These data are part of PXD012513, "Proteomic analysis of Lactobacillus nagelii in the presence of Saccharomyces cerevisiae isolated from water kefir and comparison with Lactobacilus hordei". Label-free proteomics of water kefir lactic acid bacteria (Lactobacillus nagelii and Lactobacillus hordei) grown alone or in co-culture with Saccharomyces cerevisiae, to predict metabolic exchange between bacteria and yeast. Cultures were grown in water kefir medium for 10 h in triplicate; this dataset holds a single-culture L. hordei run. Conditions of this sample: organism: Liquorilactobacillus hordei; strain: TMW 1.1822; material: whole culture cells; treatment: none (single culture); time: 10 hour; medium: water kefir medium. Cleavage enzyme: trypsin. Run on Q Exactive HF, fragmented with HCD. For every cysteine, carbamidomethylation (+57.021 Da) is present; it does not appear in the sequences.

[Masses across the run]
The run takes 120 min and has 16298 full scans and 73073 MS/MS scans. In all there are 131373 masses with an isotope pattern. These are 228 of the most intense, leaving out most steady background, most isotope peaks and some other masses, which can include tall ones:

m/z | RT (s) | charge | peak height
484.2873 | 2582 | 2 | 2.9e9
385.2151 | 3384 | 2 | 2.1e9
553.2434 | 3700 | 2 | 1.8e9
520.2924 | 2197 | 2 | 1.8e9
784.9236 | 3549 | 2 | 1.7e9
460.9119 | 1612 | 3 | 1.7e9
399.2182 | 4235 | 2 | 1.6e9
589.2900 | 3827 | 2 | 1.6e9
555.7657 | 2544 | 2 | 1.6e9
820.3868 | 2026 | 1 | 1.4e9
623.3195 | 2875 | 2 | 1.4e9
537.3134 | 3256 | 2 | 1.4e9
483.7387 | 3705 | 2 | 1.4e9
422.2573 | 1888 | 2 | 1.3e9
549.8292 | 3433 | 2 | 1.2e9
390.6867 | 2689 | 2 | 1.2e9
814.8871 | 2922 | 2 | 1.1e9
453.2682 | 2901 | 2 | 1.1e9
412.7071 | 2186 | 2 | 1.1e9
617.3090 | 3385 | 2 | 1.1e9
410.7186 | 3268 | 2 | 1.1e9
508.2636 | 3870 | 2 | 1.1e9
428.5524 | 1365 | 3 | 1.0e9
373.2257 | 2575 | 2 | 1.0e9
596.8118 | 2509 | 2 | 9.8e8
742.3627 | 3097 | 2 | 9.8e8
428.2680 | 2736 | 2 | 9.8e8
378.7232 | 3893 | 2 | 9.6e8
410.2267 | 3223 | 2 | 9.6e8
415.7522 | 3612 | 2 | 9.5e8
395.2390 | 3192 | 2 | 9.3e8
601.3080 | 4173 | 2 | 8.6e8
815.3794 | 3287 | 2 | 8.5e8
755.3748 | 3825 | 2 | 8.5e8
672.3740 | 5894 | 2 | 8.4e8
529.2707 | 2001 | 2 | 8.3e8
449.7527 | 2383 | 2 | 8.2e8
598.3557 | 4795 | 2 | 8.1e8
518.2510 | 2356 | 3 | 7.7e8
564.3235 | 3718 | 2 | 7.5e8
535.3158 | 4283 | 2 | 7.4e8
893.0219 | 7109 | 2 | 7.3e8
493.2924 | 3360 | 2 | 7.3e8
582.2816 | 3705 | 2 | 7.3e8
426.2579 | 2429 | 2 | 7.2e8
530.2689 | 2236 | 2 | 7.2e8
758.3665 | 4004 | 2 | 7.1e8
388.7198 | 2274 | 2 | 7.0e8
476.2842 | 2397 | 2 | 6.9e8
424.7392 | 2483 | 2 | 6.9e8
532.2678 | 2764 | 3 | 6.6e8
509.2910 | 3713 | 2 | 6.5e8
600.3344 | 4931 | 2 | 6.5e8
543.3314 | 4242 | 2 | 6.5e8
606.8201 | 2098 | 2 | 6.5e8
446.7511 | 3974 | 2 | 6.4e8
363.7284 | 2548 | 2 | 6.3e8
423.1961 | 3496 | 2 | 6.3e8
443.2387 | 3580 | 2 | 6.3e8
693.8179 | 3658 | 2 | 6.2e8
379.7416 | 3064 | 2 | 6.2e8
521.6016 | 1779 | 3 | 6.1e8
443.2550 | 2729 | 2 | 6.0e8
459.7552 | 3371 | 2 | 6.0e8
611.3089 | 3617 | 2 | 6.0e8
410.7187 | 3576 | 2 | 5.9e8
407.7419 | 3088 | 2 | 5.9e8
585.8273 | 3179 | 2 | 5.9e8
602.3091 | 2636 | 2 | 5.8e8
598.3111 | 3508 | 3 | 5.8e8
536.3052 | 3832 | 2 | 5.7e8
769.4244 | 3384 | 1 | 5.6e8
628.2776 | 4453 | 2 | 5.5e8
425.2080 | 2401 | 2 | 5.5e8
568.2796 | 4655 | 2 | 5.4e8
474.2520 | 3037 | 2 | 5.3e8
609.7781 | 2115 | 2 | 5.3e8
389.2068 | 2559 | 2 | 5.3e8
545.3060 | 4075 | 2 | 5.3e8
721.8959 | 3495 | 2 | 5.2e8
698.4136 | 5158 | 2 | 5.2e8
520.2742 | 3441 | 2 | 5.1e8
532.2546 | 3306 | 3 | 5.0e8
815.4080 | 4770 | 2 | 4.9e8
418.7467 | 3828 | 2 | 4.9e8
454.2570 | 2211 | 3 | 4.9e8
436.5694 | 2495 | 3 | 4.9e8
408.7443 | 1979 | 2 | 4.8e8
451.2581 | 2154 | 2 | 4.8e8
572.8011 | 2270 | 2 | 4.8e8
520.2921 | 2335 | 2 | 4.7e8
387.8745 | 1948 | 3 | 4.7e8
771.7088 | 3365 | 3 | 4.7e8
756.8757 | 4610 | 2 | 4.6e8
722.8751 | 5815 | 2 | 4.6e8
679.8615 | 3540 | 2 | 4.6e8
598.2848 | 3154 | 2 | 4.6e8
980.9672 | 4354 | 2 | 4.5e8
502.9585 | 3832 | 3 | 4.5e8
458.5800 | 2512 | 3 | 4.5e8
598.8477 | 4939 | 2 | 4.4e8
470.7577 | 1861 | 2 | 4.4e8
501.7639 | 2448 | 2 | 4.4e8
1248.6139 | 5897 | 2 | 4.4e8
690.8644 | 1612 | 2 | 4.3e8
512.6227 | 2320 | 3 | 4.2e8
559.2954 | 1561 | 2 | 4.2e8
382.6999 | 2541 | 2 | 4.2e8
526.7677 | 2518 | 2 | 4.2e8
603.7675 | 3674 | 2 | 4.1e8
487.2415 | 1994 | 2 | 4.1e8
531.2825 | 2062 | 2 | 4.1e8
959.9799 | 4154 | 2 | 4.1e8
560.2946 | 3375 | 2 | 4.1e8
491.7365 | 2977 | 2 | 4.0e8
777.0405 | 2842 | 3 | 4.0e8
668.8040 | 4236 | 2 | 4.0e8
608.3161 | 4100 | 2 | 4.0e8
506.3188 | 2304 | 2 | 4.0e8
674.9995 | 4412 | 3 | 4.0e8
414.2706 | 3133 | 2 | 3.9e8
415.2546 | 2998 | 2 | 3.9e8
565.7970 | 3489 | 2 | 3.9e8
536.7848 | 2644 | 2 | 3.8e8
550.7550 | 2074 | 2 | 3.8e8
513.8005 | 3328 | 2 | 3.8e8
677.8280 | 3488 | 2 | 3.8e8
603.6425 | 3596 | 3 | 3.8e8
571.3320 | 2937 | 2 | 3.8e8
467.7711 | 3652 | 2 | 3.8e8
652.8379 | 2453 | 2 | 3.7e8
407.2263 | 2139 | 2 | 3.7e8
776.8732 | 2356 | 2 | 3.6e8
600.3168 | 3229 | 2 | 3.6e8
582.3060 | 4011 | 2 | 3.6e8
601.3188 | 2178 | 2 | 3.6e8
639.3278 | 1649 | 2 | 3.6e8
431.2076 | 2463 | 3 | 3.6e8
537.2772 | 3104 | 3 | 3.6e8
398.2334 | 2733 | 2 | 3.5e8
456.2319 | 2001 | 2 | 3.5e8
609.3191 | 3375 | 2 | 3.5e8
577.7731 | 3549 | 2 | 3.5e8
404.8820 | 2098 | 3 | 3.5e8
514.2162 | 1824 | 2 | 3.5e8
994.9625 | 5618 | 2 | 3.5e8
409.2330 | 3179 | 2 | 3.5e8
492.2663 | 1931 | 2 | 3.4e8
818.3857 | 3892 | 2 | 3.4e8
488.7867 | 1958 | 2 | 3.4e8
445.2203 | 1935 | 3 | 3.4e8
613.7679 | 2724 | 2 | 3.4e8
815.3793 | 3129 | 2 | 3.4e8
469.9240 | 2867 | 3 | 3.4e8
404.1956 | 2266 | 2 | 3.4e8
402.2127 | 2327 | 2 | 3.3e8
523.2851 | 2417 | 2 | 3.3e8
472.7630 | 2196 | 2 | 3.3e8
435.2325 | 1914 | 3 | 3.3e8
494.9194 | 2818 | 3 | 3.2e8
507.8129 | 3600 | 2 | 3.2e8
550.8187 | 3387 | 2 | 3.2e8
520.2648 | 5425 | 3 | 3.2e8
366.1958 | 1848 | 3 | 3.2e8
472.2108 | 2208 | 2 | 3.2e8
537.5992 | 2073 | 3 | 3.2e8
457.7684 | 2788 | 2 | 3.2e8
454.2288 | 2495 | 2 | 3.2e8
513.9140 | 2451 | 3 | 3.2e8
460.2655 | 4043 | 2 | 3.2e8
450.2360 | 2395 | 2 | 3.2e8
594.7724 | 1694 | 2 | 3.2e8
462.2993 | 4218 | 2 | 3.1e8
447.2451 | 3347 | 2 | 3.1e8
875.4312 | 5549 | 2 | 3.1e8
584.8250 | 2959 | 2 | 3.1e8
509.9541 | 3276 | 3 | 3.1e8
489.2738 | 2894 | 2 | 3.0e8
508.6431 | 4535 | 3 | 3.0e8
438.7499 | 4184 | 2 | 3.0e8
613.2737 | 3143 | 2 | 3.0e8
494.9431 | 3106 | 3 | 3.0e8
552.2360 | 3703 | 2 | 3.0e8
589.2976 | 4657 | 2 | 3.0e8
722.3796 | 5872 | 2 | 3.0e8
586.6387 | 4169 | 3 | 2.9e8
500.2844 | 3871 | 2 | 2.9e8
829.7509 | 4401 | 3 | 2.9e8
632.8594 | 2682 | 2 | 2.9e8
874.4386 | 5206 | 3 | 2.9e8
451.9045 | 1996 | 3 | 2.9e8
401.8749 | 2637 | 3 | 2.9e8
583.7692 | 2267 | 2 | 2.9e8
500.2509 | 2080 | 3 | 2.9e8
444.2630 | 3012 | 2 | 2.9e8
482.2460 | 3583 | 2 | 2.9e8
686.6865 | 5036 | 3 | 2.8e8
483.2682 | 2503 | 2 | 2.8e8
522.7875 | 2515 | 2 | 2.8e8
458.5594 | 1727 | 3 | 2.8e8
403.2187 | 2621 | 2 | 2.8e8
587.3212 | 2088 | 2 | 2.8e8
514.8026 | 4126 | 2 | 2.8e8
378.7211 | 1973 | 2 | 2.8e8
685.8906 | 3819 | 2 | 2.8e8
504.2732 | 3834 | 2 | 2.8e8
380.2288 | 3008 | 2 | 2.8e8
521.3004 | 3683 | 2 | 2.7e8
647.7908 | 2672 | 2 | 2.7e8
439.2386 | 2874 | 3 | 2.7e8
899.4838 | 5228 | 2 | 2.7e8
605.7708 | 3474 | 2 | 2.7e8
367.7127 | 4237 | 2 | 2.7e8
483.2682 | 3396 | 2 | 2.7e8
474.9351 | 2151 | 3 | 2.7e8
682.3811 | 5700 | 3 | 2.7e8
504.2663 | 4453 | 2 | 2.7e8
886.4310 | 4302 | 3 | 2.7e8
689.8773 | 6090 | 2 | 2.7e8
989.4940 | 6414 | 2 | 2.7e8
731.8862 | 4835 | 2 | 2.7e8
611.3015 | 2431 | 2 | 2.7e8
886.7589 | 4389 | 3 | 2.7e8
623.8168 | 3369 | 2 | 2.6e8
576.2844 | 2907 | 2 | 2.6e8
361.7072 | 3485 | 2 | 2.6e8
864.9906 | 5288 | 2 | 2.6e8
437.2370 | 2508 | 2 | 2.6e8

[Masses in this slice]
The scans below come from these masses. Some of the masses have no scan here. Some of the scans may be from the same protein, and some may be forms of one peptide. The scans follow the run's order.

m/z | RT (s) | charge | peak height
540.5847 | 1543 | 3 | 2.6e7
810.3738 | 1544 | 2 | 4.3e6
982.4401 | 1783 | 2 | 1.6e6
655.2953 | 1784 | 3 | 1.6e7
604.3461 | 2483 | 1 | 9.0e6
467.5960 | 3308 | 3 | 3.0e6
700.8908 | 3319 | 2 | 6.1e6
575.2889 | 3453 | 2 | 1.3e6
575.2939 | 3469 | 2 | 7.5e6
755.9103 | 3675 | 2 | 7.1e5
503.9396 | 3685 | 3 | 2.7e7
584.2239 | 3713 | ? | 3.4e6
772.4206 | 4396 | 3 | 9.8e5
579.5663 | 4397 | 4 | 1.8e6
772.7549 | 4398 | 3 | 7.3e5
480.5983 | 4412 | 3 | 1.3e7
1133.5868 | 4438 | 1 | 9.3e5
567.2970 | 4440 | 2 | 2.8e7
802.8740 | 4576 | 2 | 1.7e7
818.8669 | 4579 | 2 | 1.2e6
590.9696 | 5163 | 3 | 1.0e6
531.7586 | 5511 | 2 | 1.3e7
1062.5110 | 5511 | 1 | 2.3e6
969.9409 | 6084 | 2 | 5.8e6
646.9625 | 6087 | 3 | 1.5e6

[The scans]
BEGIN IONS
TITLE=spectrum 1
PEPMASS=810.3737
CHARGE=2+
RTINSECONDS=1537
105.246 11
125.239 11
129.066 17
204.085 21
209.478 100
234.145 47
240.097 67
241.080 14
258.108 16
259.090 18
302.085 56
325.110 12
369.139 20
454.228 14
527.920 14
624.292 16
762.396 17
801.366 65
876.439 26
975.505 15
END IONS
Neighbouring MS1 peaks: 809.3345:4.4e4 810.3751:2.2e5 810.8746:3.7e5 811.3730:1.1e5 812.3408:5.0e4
Best candidate: EQEEEVNAEKAESK, 0.90
Protein: DNA-directed RNA polymerase subunit beta (rpoB, A0A3Q8CXX9, Liquorilactobacillus hordei)
Peak labels:
234.15	y2
240.10	b2-H2O
241.08	b2-NH3
258.11	b2
259.09	int EE
369.14	b3-H2O
762.40	y7
801.37	precursor-H2O^2+
876.44	y8
975.51	y9

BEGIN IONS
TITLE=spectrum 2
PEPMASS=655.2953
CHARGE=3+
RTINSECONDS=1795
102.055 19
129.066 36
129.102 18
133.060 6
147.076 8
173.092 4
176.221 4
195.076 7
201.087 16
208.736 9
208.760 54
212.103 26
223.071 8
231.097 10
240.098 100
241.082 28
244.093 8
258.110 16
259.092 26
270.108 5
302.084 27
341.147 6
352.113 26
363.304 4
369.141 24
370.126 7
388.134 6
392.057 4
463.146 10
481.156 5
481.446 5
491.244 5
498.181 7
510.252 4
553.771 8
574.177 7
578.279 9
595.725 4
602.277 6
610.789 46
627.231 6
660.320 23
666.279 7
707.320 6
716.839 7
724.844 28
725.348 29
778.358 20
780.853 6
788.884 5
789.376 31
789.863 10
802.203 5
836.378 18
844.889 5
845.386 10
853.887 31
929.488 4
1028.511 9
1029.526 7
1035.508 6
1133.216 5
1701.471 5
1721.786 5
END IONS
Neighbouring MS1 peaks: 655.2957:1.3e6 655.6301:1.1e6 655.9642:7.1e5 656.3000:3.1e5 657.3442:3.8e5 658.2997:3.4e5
Best candidate: EQEEEVNAEKAESKTEN, 0.99
Protein: DNA-directed RNA polymerase subunit beta (rpoB, A0A3Q8CXX9, Liquorilactobacillus hordei)
Peak labels:
102.06	a1
133.06	y1
173.09	int AE-CO
201.09	int AE
231.10	int TE
240.10	b2-H2O
241.08	b2-NH3
244.09	y2-H2O
258.11	b2
259.09	int EE
369.14	b3-H2O
370.13	b3-NH3
388.13	int EEE
491.24	y4
498.18	b4-H2O
553.77	y10^2+
578.28	y5
602.28	y11-NH3^2+
610.79	y11^2+
627.23	b5-H2O
660.32	y12^2+
707.32	y6
724.84	y13^2+
725.35	y13^2+ isotope
778.36	y7
780.85	y14-NH3^2+
789.38	y14^2+
844.89	y15-H2O^2+
845.39	y15-NH3^2+
853.89	y15^2+
1035.51	y9

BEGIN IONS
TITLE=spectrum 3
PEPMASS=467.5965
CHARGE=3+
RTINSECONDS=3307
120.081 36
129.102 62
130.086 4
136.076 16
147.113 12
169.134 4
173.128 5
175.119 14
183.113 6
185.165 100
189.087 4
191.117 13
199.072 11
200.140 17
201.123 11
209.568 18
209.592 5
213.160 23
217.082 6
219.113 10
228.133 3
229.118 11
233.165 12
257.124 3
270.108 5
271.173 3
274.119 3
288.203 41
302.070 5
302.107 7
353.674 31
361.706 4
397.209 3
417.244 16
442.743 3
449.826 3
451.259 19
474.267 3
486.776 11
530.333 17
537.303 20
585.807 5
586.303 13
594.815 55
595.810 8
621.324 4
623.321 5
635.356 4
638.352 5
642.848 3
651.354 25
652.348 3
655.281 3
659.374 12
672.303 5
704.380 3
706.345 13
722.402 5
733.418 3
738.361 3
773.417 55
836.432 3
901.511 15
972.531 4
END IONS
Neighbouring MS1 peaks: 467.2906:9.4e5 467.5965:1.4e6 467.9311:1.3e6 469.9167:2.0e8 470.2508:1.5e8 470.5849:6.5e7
Best candidate: VLDTAKNEIELR, 0.99
Protein: DNA-directed RNA polymerase subunit beta (rpoB, A0A3Q8CXX9, Liquorilactobacillus hordei)
Peak labels:
175.12	y1
185.17	a2
189.09	int DT-CO
199.07	int DT-H2O
200.14	int AK
201.12	int LD-CO
213.16	b2
217.08	int DT
229.12	int LD
271.17	y2-NH3
288.20	y2
417.24	y3
442.74	y7-NH3^2+
451.26	y7^2+
486.78	y8^2+
530.33	y4
537.30	y9^2+
585.81	y10-H2O^2+
586.30	y10-NH3^2+
594.82	y10^2+
642.85	y11-NH3^2+
651.35	y11^2+
659.37	y5
773.42	y6
901.51	y7

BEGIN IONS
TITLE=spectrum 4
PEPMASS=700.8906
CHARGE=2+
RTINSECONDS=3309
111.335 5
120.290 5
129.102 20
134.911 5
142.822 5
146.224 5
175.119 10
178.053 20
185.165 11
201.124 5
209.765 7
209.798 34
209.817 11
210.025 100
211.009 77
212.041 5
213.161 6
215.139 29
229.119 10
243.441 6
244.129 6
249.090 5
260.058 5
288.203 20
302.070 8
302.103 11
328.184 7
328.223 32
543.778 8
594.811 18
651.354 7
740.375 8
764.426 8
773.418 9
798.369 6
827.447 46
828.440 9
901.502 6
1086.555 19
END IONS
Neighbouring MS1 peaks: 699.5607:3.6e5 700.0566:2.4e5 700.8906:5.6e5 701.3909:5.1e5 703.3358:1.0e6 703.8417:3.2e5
Same neutral mass as scan 3, in a different charge state and at about the same time. Shared peaks include that scan's b2, y1, y2, y6, y7, y10^2+ and y11^2+.
Best candidate: VLDTAKNEIELR, 0.99
Protein: DNA-directed RNA polymerase subunit beta (rpoB, A0A3Q8CXX9, Liquorilactobacillus hordei)
Peak labels:
175.12	y1
185.17	a2
213.16	b2
288.20	y2
328.18	b3
594.81	y10^2+
651.35	y11^2+
773.42	y6
901.50	y7

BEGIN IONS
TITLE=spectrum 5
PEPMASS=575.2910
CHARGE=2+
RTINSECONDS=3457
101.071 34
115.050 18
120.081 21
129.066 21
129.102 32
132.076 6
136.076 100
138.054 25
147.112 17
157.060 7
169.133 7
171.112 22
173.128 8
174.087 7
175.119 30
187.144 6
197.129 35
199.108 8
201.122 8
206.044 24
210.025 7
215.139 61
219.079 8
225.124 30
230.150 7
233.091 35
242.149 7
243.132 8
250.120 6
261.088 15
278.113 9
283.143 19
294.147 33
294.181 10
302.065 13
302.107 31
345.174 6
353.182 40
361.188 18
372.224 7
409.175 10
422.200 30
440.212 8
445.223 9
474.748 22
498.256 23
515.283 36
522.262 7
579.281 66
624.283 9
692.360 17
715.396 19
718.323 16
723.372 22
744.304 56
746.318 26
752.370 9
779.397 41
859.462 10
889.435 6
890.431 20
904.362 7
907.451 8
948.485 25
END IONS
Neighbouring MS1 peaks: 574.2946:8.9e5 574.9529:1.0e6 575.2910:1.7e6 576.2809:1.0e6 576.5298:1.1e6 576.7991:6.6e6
Best candidate: ELQSLGLDM(ox)K, 0.90
Protein: DNA-directed RNA polymerase subunit beta (rpoB, A0A3Q8CXX9, Liquorilactobacillus hordei)
Peak labels:
101.07	Q immonium
129.10	y1-H2O
147.11	y1
215.14	a2
225.12	b2-H2O
230.15	y2-CH4SO
243.13	b2
294.15	y2
345.17	y3-CH4SO
353.18	b3-H2O
409.18	y3
440.21	b4-H2O
445.22	y8-H2O^2+
515.28	y5-CH4SO
522.26	y4
579.28	y5
692.36	y6
715.40	y7-CH4SO
779.40	y7
889.44	y8-H2O
890.43	y8-NH3
907.45	y8

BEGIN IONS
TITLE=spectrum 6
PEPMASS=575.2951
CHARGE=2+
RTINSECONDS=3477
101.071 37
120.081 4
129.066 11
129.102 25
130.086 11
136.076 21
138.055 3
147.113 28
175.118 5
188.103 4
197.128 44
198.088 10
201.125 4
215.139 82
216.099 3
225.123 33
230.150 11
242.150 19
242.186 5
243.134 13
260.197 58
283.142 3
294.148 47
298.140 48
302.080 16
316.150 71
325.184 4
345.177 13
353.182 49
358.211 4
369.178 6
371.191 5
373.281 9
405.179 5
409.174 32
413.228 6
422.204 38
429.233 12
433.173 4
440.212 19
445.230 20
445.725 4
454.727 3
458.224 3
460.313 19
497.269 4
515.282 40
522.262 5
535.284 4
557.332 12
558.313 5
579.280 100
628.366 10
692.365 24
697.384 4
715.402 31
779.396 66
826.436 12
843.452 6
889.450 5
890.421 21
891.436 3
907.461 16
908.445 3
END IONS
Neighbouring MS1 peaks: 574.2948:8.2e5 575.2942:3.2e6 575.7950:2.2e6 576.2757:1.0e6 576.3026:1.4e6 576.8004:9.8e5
The same precursor as scan 5 and at about the same time. The peaks in common include that scan's y1, y2, y3, y4, y5, y6, y7 and y8.
Best candidate: ELQSLGLDM(ox)K, 0.99
Protein: DNA-directed RNA polymerase subunit beta (rpoB, A0A3Q8CXX9, Liquorilactobacillus hordei)
Peak labels:
101.07	Q immonium
129.10	y1-H2O
130.09	y1-NH3
147.11	y1
188.10	int QS-CO
198.09	int QS-H2O
201.13	int SL
215.14	a2
216.10	int QS
225.12	b2-H2O
230.15	y2-CH4SO
242.15	int LQ
243.13	b2
294.15	y2
345.18	y3-CH4SO
353.18	b3-H2O
371.19	b3
409.17	y3
433.17	int GLDM(ox)
440.21	b4-H2O
445.23	y8-H2O^2+
458.22	b4
515.28	y5-CH4SO
522.26	y4
579.28	y5
628.37	y6-CH4SO
692.37	y6
715.40	y7-CH4SO
779.40	y7
843.45	y8-CH4SO
889.45	y8-H2O
890.42	y8-NH3
907.46	y8

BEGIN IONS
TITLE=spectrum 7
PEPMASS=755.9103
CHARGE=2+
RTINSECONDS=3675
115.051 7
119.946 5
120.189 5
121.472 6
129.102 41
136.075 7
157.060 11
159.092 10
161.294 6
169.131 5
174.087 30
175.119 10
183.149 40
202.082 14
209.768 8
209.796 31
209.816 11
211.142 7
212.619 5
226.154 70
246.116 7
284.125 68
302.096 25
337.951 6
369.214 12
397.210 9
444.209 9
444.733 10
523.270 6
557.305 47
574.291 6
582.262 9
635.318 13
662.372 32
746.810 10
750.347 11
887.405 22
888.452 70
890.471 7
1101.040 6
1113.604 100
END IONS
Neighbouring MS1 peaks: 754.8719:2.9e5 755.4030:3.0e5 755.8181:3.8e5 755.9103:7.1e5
Best candidate: GEPIPKPGVPESFR via the M+1 peak, 0.80
Protein: DNA-directed RNA polymerase subunit beta (rpoB, A0A3Q8CXX9, Liquorilactobacillus hordei), if the peptide is right
Peak labels:
175.12	y1
183.15	int PI-CO
211.14	int PI
226.15	int PK
284.13	b3
369.21	a4
397.21	b4
444.73	y8^2+
557.31	y10^2+
635.32	y5
662.37	y12^2+
888.45	y8
1113.60	y10

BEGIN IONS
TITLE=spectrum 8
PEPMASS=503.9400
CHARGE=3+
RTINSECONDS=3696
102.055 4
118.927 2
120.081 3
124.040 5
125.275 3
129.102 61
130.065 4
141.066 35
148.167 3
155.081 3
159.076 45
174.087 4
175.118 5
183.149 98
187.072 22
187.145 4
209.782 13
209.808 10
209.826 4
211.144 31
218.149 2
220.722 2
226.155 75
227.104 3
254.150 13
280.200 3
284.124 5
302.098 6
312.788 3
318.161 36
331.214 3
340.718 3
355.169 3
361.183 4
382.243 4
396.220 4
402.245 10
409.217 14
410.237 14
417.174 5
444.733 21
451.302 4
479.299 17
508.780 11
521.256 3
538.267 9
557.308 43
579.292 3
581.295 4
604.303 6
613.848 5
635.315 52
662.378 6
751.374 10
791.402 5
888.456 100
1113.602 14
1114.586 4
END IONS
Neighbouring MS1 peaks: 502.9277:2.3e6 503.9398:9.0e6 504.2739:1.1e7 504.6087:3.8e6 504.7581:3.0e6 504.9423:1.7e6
Best candidate: GEPIPKPGVPESFR, 0.99
Protein: DNA-directed RNA polymerase subunit beta (rpoB, A0A3Q8CXX9, Liquorilactobacillus hordei)
Peak labels:
102.06	E immonium
120.08	F immonium
155.08	int PG
159.08	a2
175.12	y1
183.15	int PI-CO
187.07	b2
211.14	int PI
226.16	int PK
227.10	int EP
254.15	int PGV
284.12	b3
318.16	y5^2+
382.24	int KPGV
409.22	y3
444.73	y8^2+
479.30	int PKPGV
508.78	y9^2+
538.27	y4
557.31	y10^2+
613.85	y11^2+
635.32	y5
662.38	y12^2+
791.40	y7
888.46	y8
1113.60	y10

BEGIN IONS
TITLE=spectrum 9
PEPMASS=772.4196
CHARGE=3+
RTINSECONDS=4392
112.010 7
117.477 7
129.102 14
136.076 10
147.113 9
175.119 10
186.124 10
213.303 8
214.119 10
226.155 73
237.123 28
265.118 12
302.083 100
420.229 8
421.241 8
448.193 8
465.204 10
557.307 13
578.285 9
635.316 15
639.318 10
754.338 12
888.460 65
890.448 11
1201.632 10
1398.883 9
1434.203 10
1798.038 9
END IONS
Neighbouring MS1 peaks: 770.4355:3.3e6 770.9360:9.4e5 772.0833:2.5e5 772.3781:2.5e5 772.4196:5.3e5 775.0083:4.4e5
Best candidate: TYEAIVKGEPIPKPGVPESFR via the M+1 peak, 0.90
Protein: DNA-directed RNA polymerase subunit beta (rpoB, A0A3Q8CXX9, Liquorilactobacillus hordei)
Peak labels:
136.08	Y immonium
175.12	y1
237.12	a2
265.12	b2
465.20	b4
557.31	y10^2+
578.29	b5
635.32	y5
888.46	y8
1201.63	b11

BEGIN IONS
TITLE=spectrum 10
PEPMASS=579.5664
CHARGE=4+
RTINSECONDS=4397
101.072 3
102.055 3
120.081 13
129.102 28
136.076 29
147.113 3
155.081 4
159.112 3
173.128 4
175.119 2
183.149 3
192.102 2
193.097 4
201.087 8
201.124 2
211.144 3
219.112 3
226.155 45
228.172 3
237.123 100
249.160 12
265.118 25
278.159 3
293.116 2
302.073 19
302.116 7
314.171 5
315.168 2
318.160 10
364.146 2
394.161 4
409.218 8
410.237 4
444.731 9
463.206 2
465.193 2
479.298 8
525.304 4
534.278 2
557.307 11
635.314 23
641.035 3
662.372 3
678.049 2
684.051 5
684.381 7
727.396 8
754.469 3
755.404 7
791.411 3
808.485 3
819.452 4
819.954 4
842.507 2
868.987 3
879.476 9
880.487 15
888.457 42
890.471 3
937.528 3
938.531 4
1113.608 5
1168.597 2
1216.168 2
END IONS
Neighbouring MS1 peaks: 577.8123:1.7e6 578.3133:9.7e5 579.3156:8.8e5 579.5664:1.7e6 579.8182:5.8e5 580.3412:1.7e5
Best candidate: TYEAIVKGEPIPKPGVPESFR via the M+1 peak, 0.99
Protein: DNA-directed RNA polymerase subunit beta (rpoB, A0A3Q8CXX9, Liquorilactobacillus hordei)
Peak labels:
102.06	E immonium
120.08	F immonium
136.08	Y immonium
155.08	int PG
175.12	y1
183.15	int PI-CO
201.09	int EA
211.14	int PI
226.16	int PK
228.17	int VK
237.12	a2
265.12	b2
314.17	int EAI
315.17	int KGE
318.16	y5^2+
394.16	b3
409.22	y3
444.73	y8^2+
465.19	b4
479.30	int PKPGV
557.31	y10^2+
635.31	y5
641.04	y18^3+
662.37	y12^2+
684.05	y19^3+
684.38	y19^3+ isotope
755.40	y14^2+
791.41	y7
819.45	y15^2+
819.95	y15^2+ isotope
868.99	y16^2+
880.49	b17-NH3^2+
888.46	y8
1113.61	y10

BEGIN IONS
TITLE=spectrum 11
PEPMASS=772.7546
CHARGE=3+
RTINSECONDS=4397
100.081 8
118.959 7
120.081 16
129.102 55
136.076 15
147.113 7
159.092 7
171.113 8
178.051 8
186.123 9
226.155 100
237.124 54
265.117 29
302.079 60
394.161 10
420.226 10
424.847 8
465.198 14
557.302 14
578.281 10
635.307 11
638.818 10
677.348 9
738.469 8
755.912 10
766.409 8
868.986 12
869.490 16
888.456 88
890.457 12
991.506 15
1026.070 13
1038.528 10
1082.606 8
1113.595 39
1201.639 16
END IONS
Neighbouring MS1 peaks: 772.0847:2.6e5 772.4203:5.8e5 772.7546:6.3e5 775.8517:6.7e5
Best candidate: TYEAIVKGEPIPKPGVPESFR via the M+2 peak, 0.90
Protein: DNA-directed RNA polymerase subunit beta (rpoB, A0A3Q8CXX9, Liquorilactobacillus hordei)
Peak labels:
120.08	F immonium
136.08	Y immonium
186.12	int KG
226.16	int PK
237.12	a2
265.12	b2
394.16	b3
465.20	b4
557.30	y10^2+
578.28	b5
635.31	y5
677.35	b6
766.41	precursor-NH3^3+
868.99	y16^2+
869.49	y16^2+ isotope
888.46	y8
991.51	b9
1113.60	y10
1201.64	b11

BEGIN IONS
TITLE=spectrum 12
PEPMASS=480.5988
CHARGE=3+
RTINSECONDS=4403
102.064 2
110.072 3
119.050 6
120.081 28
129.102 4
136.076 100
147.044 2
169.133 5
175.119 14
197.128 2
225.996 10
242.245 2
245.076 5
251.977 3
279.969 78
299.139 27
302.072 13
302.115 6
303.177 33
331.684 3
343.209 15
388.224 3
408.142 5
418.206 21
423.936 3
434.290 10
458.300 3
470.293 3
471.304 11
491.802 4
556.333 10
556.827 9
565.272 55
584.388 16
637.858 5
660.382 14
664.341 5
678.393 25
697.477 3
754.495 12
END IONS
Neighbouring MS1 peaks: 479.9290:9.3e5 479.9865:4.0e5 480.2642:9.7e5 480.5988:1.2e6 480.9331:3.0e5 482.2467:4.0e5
Best candidate: LGIHVASPVFDGAR via the M+1 peak, 0.90
Protein: DNA-directed RNA polymerase subunit beta (rpoB, A0A3Q8CXX9, Liquorilactobacillus hordei)
Peak labels:
110.07	H immonium
120.08	F immonium
175.12	y1
303.18	y3
388.22	b8^2+
418.21	y4
565.27	y5
660.38	b7-H2O
664.34	y6
678.39	b7

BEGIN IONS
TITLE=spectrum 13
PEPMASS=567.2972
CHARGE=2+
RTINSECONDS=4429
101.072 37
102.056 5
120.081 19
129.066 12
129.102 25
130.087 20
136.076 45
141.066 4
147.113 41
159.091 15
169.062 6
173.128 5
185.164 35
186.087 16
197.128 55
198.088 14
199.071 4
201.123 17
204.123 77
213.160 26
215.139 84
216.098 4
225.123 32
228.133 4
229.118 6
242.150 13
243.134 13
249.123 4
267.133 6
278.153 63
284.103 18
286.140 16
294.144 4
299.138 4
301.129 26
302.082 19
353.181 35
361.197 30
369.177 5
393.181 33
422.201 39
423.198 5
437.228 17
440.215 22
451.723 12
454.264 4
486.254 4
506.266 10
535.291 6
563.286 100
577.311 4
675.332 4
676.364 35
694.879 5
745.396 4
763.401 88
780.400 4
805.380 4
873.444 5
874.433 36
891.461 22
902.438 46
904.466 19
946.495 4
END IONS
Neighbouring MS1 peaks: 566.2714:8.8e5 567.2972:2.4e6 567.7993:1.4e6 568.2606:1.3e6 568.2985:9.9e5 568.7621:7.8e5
Relative to scan 5, this peptide measures about 15.99 Da lighter. Shared peaks include that scan's b2 and y1. Shifted by that mass: that scan's y2 to 278.15, y3 to 393.18, y4 to 506.27, y5 to 563.29, y6 to 676.36.
Best candidate: ELQSLGLDMK, 0.99
Protein: DNA-directed RNA polymerase subunit beta (rpoB, A0A3Q8CXX9, Liquorilactobacillus hordei)
Peak labels:
101.07	Q immonium
102.06	a1
129.10	y1-H2O
130.09	y1-NH3
147.11	y1
173.13	int SL-CO
198.09	int QS-H2O
201.12	int SL
215.14	a2
216.10	int QS
225.12	b2-H2O
229.12	int LD
242.15	int LQ
243.13	b2
278.15	y2
286.14	int GLD
353.18	b3-H2O
393.18	y3
437.23	y8-H2O^2+
440.22	b4-H2O
506.27	y4
563.29	y5
676.36	y6
745.40	y7-H2O
763.40	y7
873.44	y8-H2O
874.43	y8-NH3
891.46	y8

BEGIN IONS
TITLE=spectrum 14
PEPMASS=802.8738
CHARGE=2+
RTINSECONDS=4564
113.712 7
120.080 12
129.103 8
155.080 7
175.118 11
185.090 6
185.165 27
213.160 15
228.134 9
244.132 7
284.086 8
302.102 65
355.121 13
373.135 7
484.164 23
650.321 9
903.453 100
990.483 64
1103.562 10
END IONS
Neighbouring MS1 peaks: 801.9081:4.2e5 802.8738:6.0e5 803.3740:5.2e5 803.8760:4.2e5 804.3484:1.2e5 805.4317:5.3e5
Best candidate: EAGDELSPGVNMMVR, 0.90
Protein: DNA-directed RNA polymerase subunit beta (rpoB, A0A3Q8CXX9, Liquorilactobacillus hordei)
Peak labels:
155.08	int PG
175.12	y1
185.09	int SP
355.12	b4-H2O
373.14	b4
484.16	b5-H2O
650.32	y5
903.45	y8
990.48	y9
1103.56	y10

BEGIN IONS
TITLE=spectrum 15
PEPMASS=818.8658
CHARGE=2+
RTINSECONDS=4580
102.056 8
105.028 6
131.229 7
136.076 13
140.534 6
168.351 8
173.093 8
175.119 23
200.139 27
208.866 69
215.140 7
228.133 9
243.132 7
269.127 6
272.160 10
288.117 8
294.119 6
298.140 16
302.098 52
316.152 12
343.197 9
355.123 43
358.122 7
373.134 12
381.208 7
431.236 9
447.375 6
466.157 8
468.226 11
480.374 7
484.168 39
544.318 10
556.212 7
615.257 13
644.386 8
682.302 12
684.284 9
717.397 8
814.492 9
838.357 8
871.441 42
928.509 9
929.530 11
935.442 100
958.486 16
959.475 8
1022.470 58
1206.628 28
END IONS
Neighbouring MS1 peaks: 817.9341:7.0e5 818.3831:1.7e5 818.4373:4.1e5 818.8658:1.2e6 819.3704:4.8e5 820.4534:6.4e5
Compared with scan 14, this peptide measures about 31.98 Da heavier. Recurring here: scan 14's b4 and y1. Moved by the same mass: scan 14's y5 to 682.30, y8 to 935.44, y9 to 1022.47.
Best candidate: EAGDELSPGVNM(ox)M(ox)VR, 0.90
Protein: DNA-directed RNA polymerase subunit beta (rpoB, A0A3Q8CXX9, Liquorilactobacillus hordei)
Peak labels:
102.06	a1
173.09	a2
175.12	y1
215.14	int EL-CO
243.13	int EL
302.10	int GDE
355.12	b4-H2O
373.13	b4
468.23	y8^2+
484.17	b5-H2O
615.26	b6
682.30	y5
684.28	b7-H2O
838.36	b9-H2O
871.44	y8-CH4SO
935.44	y8
1022.47	y9

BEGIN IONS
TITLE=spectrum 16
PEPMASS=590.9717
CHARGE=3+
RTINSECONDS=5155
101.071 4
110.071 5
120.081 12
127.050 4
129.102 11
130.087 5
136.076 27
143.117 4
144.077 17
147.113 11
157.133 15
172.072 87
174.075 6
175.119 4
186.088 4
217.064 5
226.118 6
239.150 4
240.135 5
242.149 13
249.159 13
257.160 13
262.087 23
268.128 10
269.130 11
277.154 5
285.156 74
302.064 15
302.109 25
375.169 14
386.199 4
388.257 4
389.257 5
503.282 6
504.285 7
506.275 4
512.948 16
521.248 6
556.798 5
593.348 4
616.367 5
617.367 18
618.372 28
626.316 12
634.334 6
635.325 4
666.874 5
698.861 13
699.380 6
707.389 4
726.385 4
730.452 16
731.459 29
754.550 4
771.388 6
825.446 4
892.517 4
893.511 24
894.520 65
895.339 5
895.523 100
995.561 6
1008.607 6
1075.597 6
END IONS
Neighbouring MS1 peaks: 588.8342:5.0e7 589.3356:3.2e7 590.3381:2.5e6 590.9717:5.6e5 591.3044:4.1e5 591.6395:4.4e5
Best candidate: M(ox)NIGQVLDLHLGM(ox)AAR, 0.90
Protein: DNA-directed RNA polymerase subunit beta (rpoB, A0A3Q8CXX9, Liquorilactobacillus hordei)
Peak labels:
101.07	Q immonium
110.07	H immonium
175.12	y1
262.09	b2
375.17	b3
386.20	y7^2+
521.25	y5
556.80	y10^2+
634.33	y6
666.87	y13-CH4SO^2+
698.86	y13^2+
707.39	y7-CH4SO
771.39	y7

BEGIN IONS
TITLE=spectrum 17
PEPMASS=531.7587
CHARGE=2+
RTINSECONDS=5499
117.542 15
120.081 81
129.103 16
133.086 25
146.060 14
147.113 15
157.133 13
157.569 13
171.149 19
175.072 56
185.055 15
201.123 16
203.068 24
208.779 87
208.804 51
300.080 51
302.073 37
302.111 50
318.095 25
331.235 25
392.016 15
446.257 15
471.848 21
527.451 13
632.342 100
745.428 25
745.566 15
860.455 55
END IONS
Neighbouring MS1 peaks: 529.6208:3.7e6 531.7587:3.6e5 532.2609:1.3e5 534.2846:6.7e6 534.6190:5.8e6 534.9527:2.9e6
Best candidate: DSDIWDALK, 0.99
Protein: DNA-directed RNA polymerase subunit beta (rpoB, A0A3Q8CXX9, Liquorilactobacillus hordei)
Peak labels:
129.10	y1-H2O
147.11	y1
175.07	a2
185.06	b2-H2O
203.07	b2
300.08	b3-H2O
318.10	b3
331.24	y3
446.26	y4
632.34	y5
745.43	y6
860.46	y7

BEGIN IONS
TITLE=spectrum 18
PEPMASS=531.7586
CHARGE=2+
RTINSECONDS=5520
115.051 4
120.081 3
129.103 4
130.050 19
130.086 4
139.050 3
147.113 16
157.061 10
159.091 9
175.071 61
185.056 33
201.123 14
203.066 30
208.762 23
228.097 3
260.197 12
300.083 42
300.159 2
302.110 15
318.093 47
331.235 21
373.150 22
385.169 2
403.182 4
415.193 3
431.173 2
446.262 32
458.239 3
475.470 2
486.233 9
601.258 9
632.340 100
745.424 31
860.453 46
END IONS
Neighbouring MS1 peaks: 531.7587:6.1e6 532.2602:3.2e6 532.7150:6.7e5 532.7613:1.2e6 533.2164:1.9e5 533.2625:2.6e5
Same precursor as scan 17 and at about the same time. Recurring here: scan 17's b2, b3, y1, y3, y4, y5, y6 and y7.
Best candidate: DSDIWDALK, 0.99
Protein: DNA-directed RNA polymerase subunit beta (rpoB, A0A3Q8CXX9, Liquorilactobacillus hordei)
Peak labels:
129.10	y1-H2O
130.09	y1-NH3
147.11	y1
159.09	W immonium
175.07	a2
185.06	b2-H2O
203.07	b2
260.20	y2
300.08	b3-H2O
318.09	b3
331.24	y3
373.15	int WDA
403.18	a4
431.17	b4
446.26	y4
486.23	int IWDA
632.34	y5
745.42	y6
860.45	y7

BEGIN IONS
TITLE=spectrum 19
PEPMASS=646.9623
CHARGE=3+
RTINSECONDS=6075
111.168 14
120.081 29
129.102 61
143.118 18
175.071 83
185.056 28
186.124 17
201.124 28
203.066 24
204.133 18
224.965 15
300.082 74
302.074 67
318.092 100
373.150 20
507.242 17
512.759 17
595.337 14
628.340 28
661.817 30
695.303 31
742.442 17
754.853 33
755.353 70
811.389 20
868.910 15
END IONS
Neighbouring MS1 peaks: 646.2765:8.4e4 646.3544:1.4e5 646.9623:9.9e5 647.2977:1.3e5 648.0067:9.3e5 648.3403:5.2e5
Best candidate: DSDIWDALKEAGMSTDGK, 0.90
Protein: DNA-directed RNA polymerase subunit beta (rpoB, A0A3Q8CXX9, Liquorilactobacillus hordei)
Peak labels:
129.10	y1-H2O
175.07	a2
185.06	b2-H2O
186.12	y2-H2O
203.07	b2
204.13	y2
300.08	b3-H2O
318.09	b3
373.15	int WDA
507.24	y5
661.82	y13^2+
695.30	y7
754.85	y14^2+
811.39	y15^2+
868.91	y16^2+

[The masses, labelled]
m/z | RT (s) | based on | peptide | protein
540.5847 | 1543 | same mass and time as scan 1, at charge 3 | EQEEEVNAEKAESK | rpoB
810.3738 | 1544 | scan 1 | EQEEEVNAEKAESK | rpoB
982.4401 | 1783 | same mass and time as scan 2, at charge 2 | EQEEEVNAEKAESKTEN | rpoB
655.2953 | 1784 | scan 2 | EQEEEVNAEKAESKTEN | rpoB
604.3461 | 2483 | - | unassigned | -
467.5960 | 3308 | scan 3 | VLDTAKNEIELR | rpoB
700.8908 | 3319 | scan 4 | VLDTAKNEIELR | rpoB
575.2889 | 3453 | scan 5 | ELQSLGLDM(ox)K | rpoB
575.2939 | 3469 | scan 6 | ELQSLGLDM(ox)K | rpoB
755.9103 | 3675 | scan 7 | GEPIPKPGVPESFR via the M+1 peak (uncertain) | rpoB, if the peptide is right
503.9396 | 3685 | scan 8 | GEPIPKPGVPESFR | rpoB
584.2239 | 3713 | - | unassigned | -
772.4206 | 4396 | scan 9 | TYEAIVKGEPIPKPGVPESFR via the M+1 peak | rpoB
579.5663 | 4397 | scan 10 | TYEAIVKGEPIPKPGVPESFR via the M+1 peak | rpoB
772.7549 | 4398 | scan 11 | TYEAIVKGEPIPKPGVPESFR via the M+2 peak | rpoB
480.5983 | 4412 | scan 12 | LGIHVASPVFDGAR via the M+1 peak | rpoB
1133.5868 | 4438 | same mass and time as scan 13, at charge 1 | ELQSLGLDMK | rpoB
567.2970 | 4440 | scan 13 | ELQSLGLDMK | rpoB
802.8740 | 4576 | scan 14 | EAGDELSPGVNMMVR | rpoB
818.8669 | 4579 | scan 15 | EAGDELSPGVNM(ox)M(ox)VR | rpoB
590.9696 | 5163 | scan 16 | M(ox)NIGQVLDLHLGM(ox)AAR | rpoB
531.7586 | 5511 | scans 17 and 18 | DSDIWDALK | rpoB
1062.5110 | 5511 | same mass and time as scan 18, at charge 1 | DSDIWDALK | rpoB
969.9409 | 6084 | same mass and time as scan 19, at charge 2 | DSDIWDALKEAGMSTDGK | rpoB
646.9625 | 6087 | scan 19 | DSDIWDALKEAGMSTDGK | rpoB

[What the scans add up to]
- Scans 1, 2, 3, 4, 5, 6, 8, 9, 10, 11, 12, 13, 14, 15, 16, 17, 18 and 19: 11 peptides of DNA-directed RNA polymerase subunit beta (rpoB, A0A3Q8CXX9, Liquorilactobacillus hordei). These scans cover residues 893-907, 963-978, 980-1011, 1106-1126, 1131-1152 and 1179-1195 of its 1195 residues. Scan 7 may belong here too.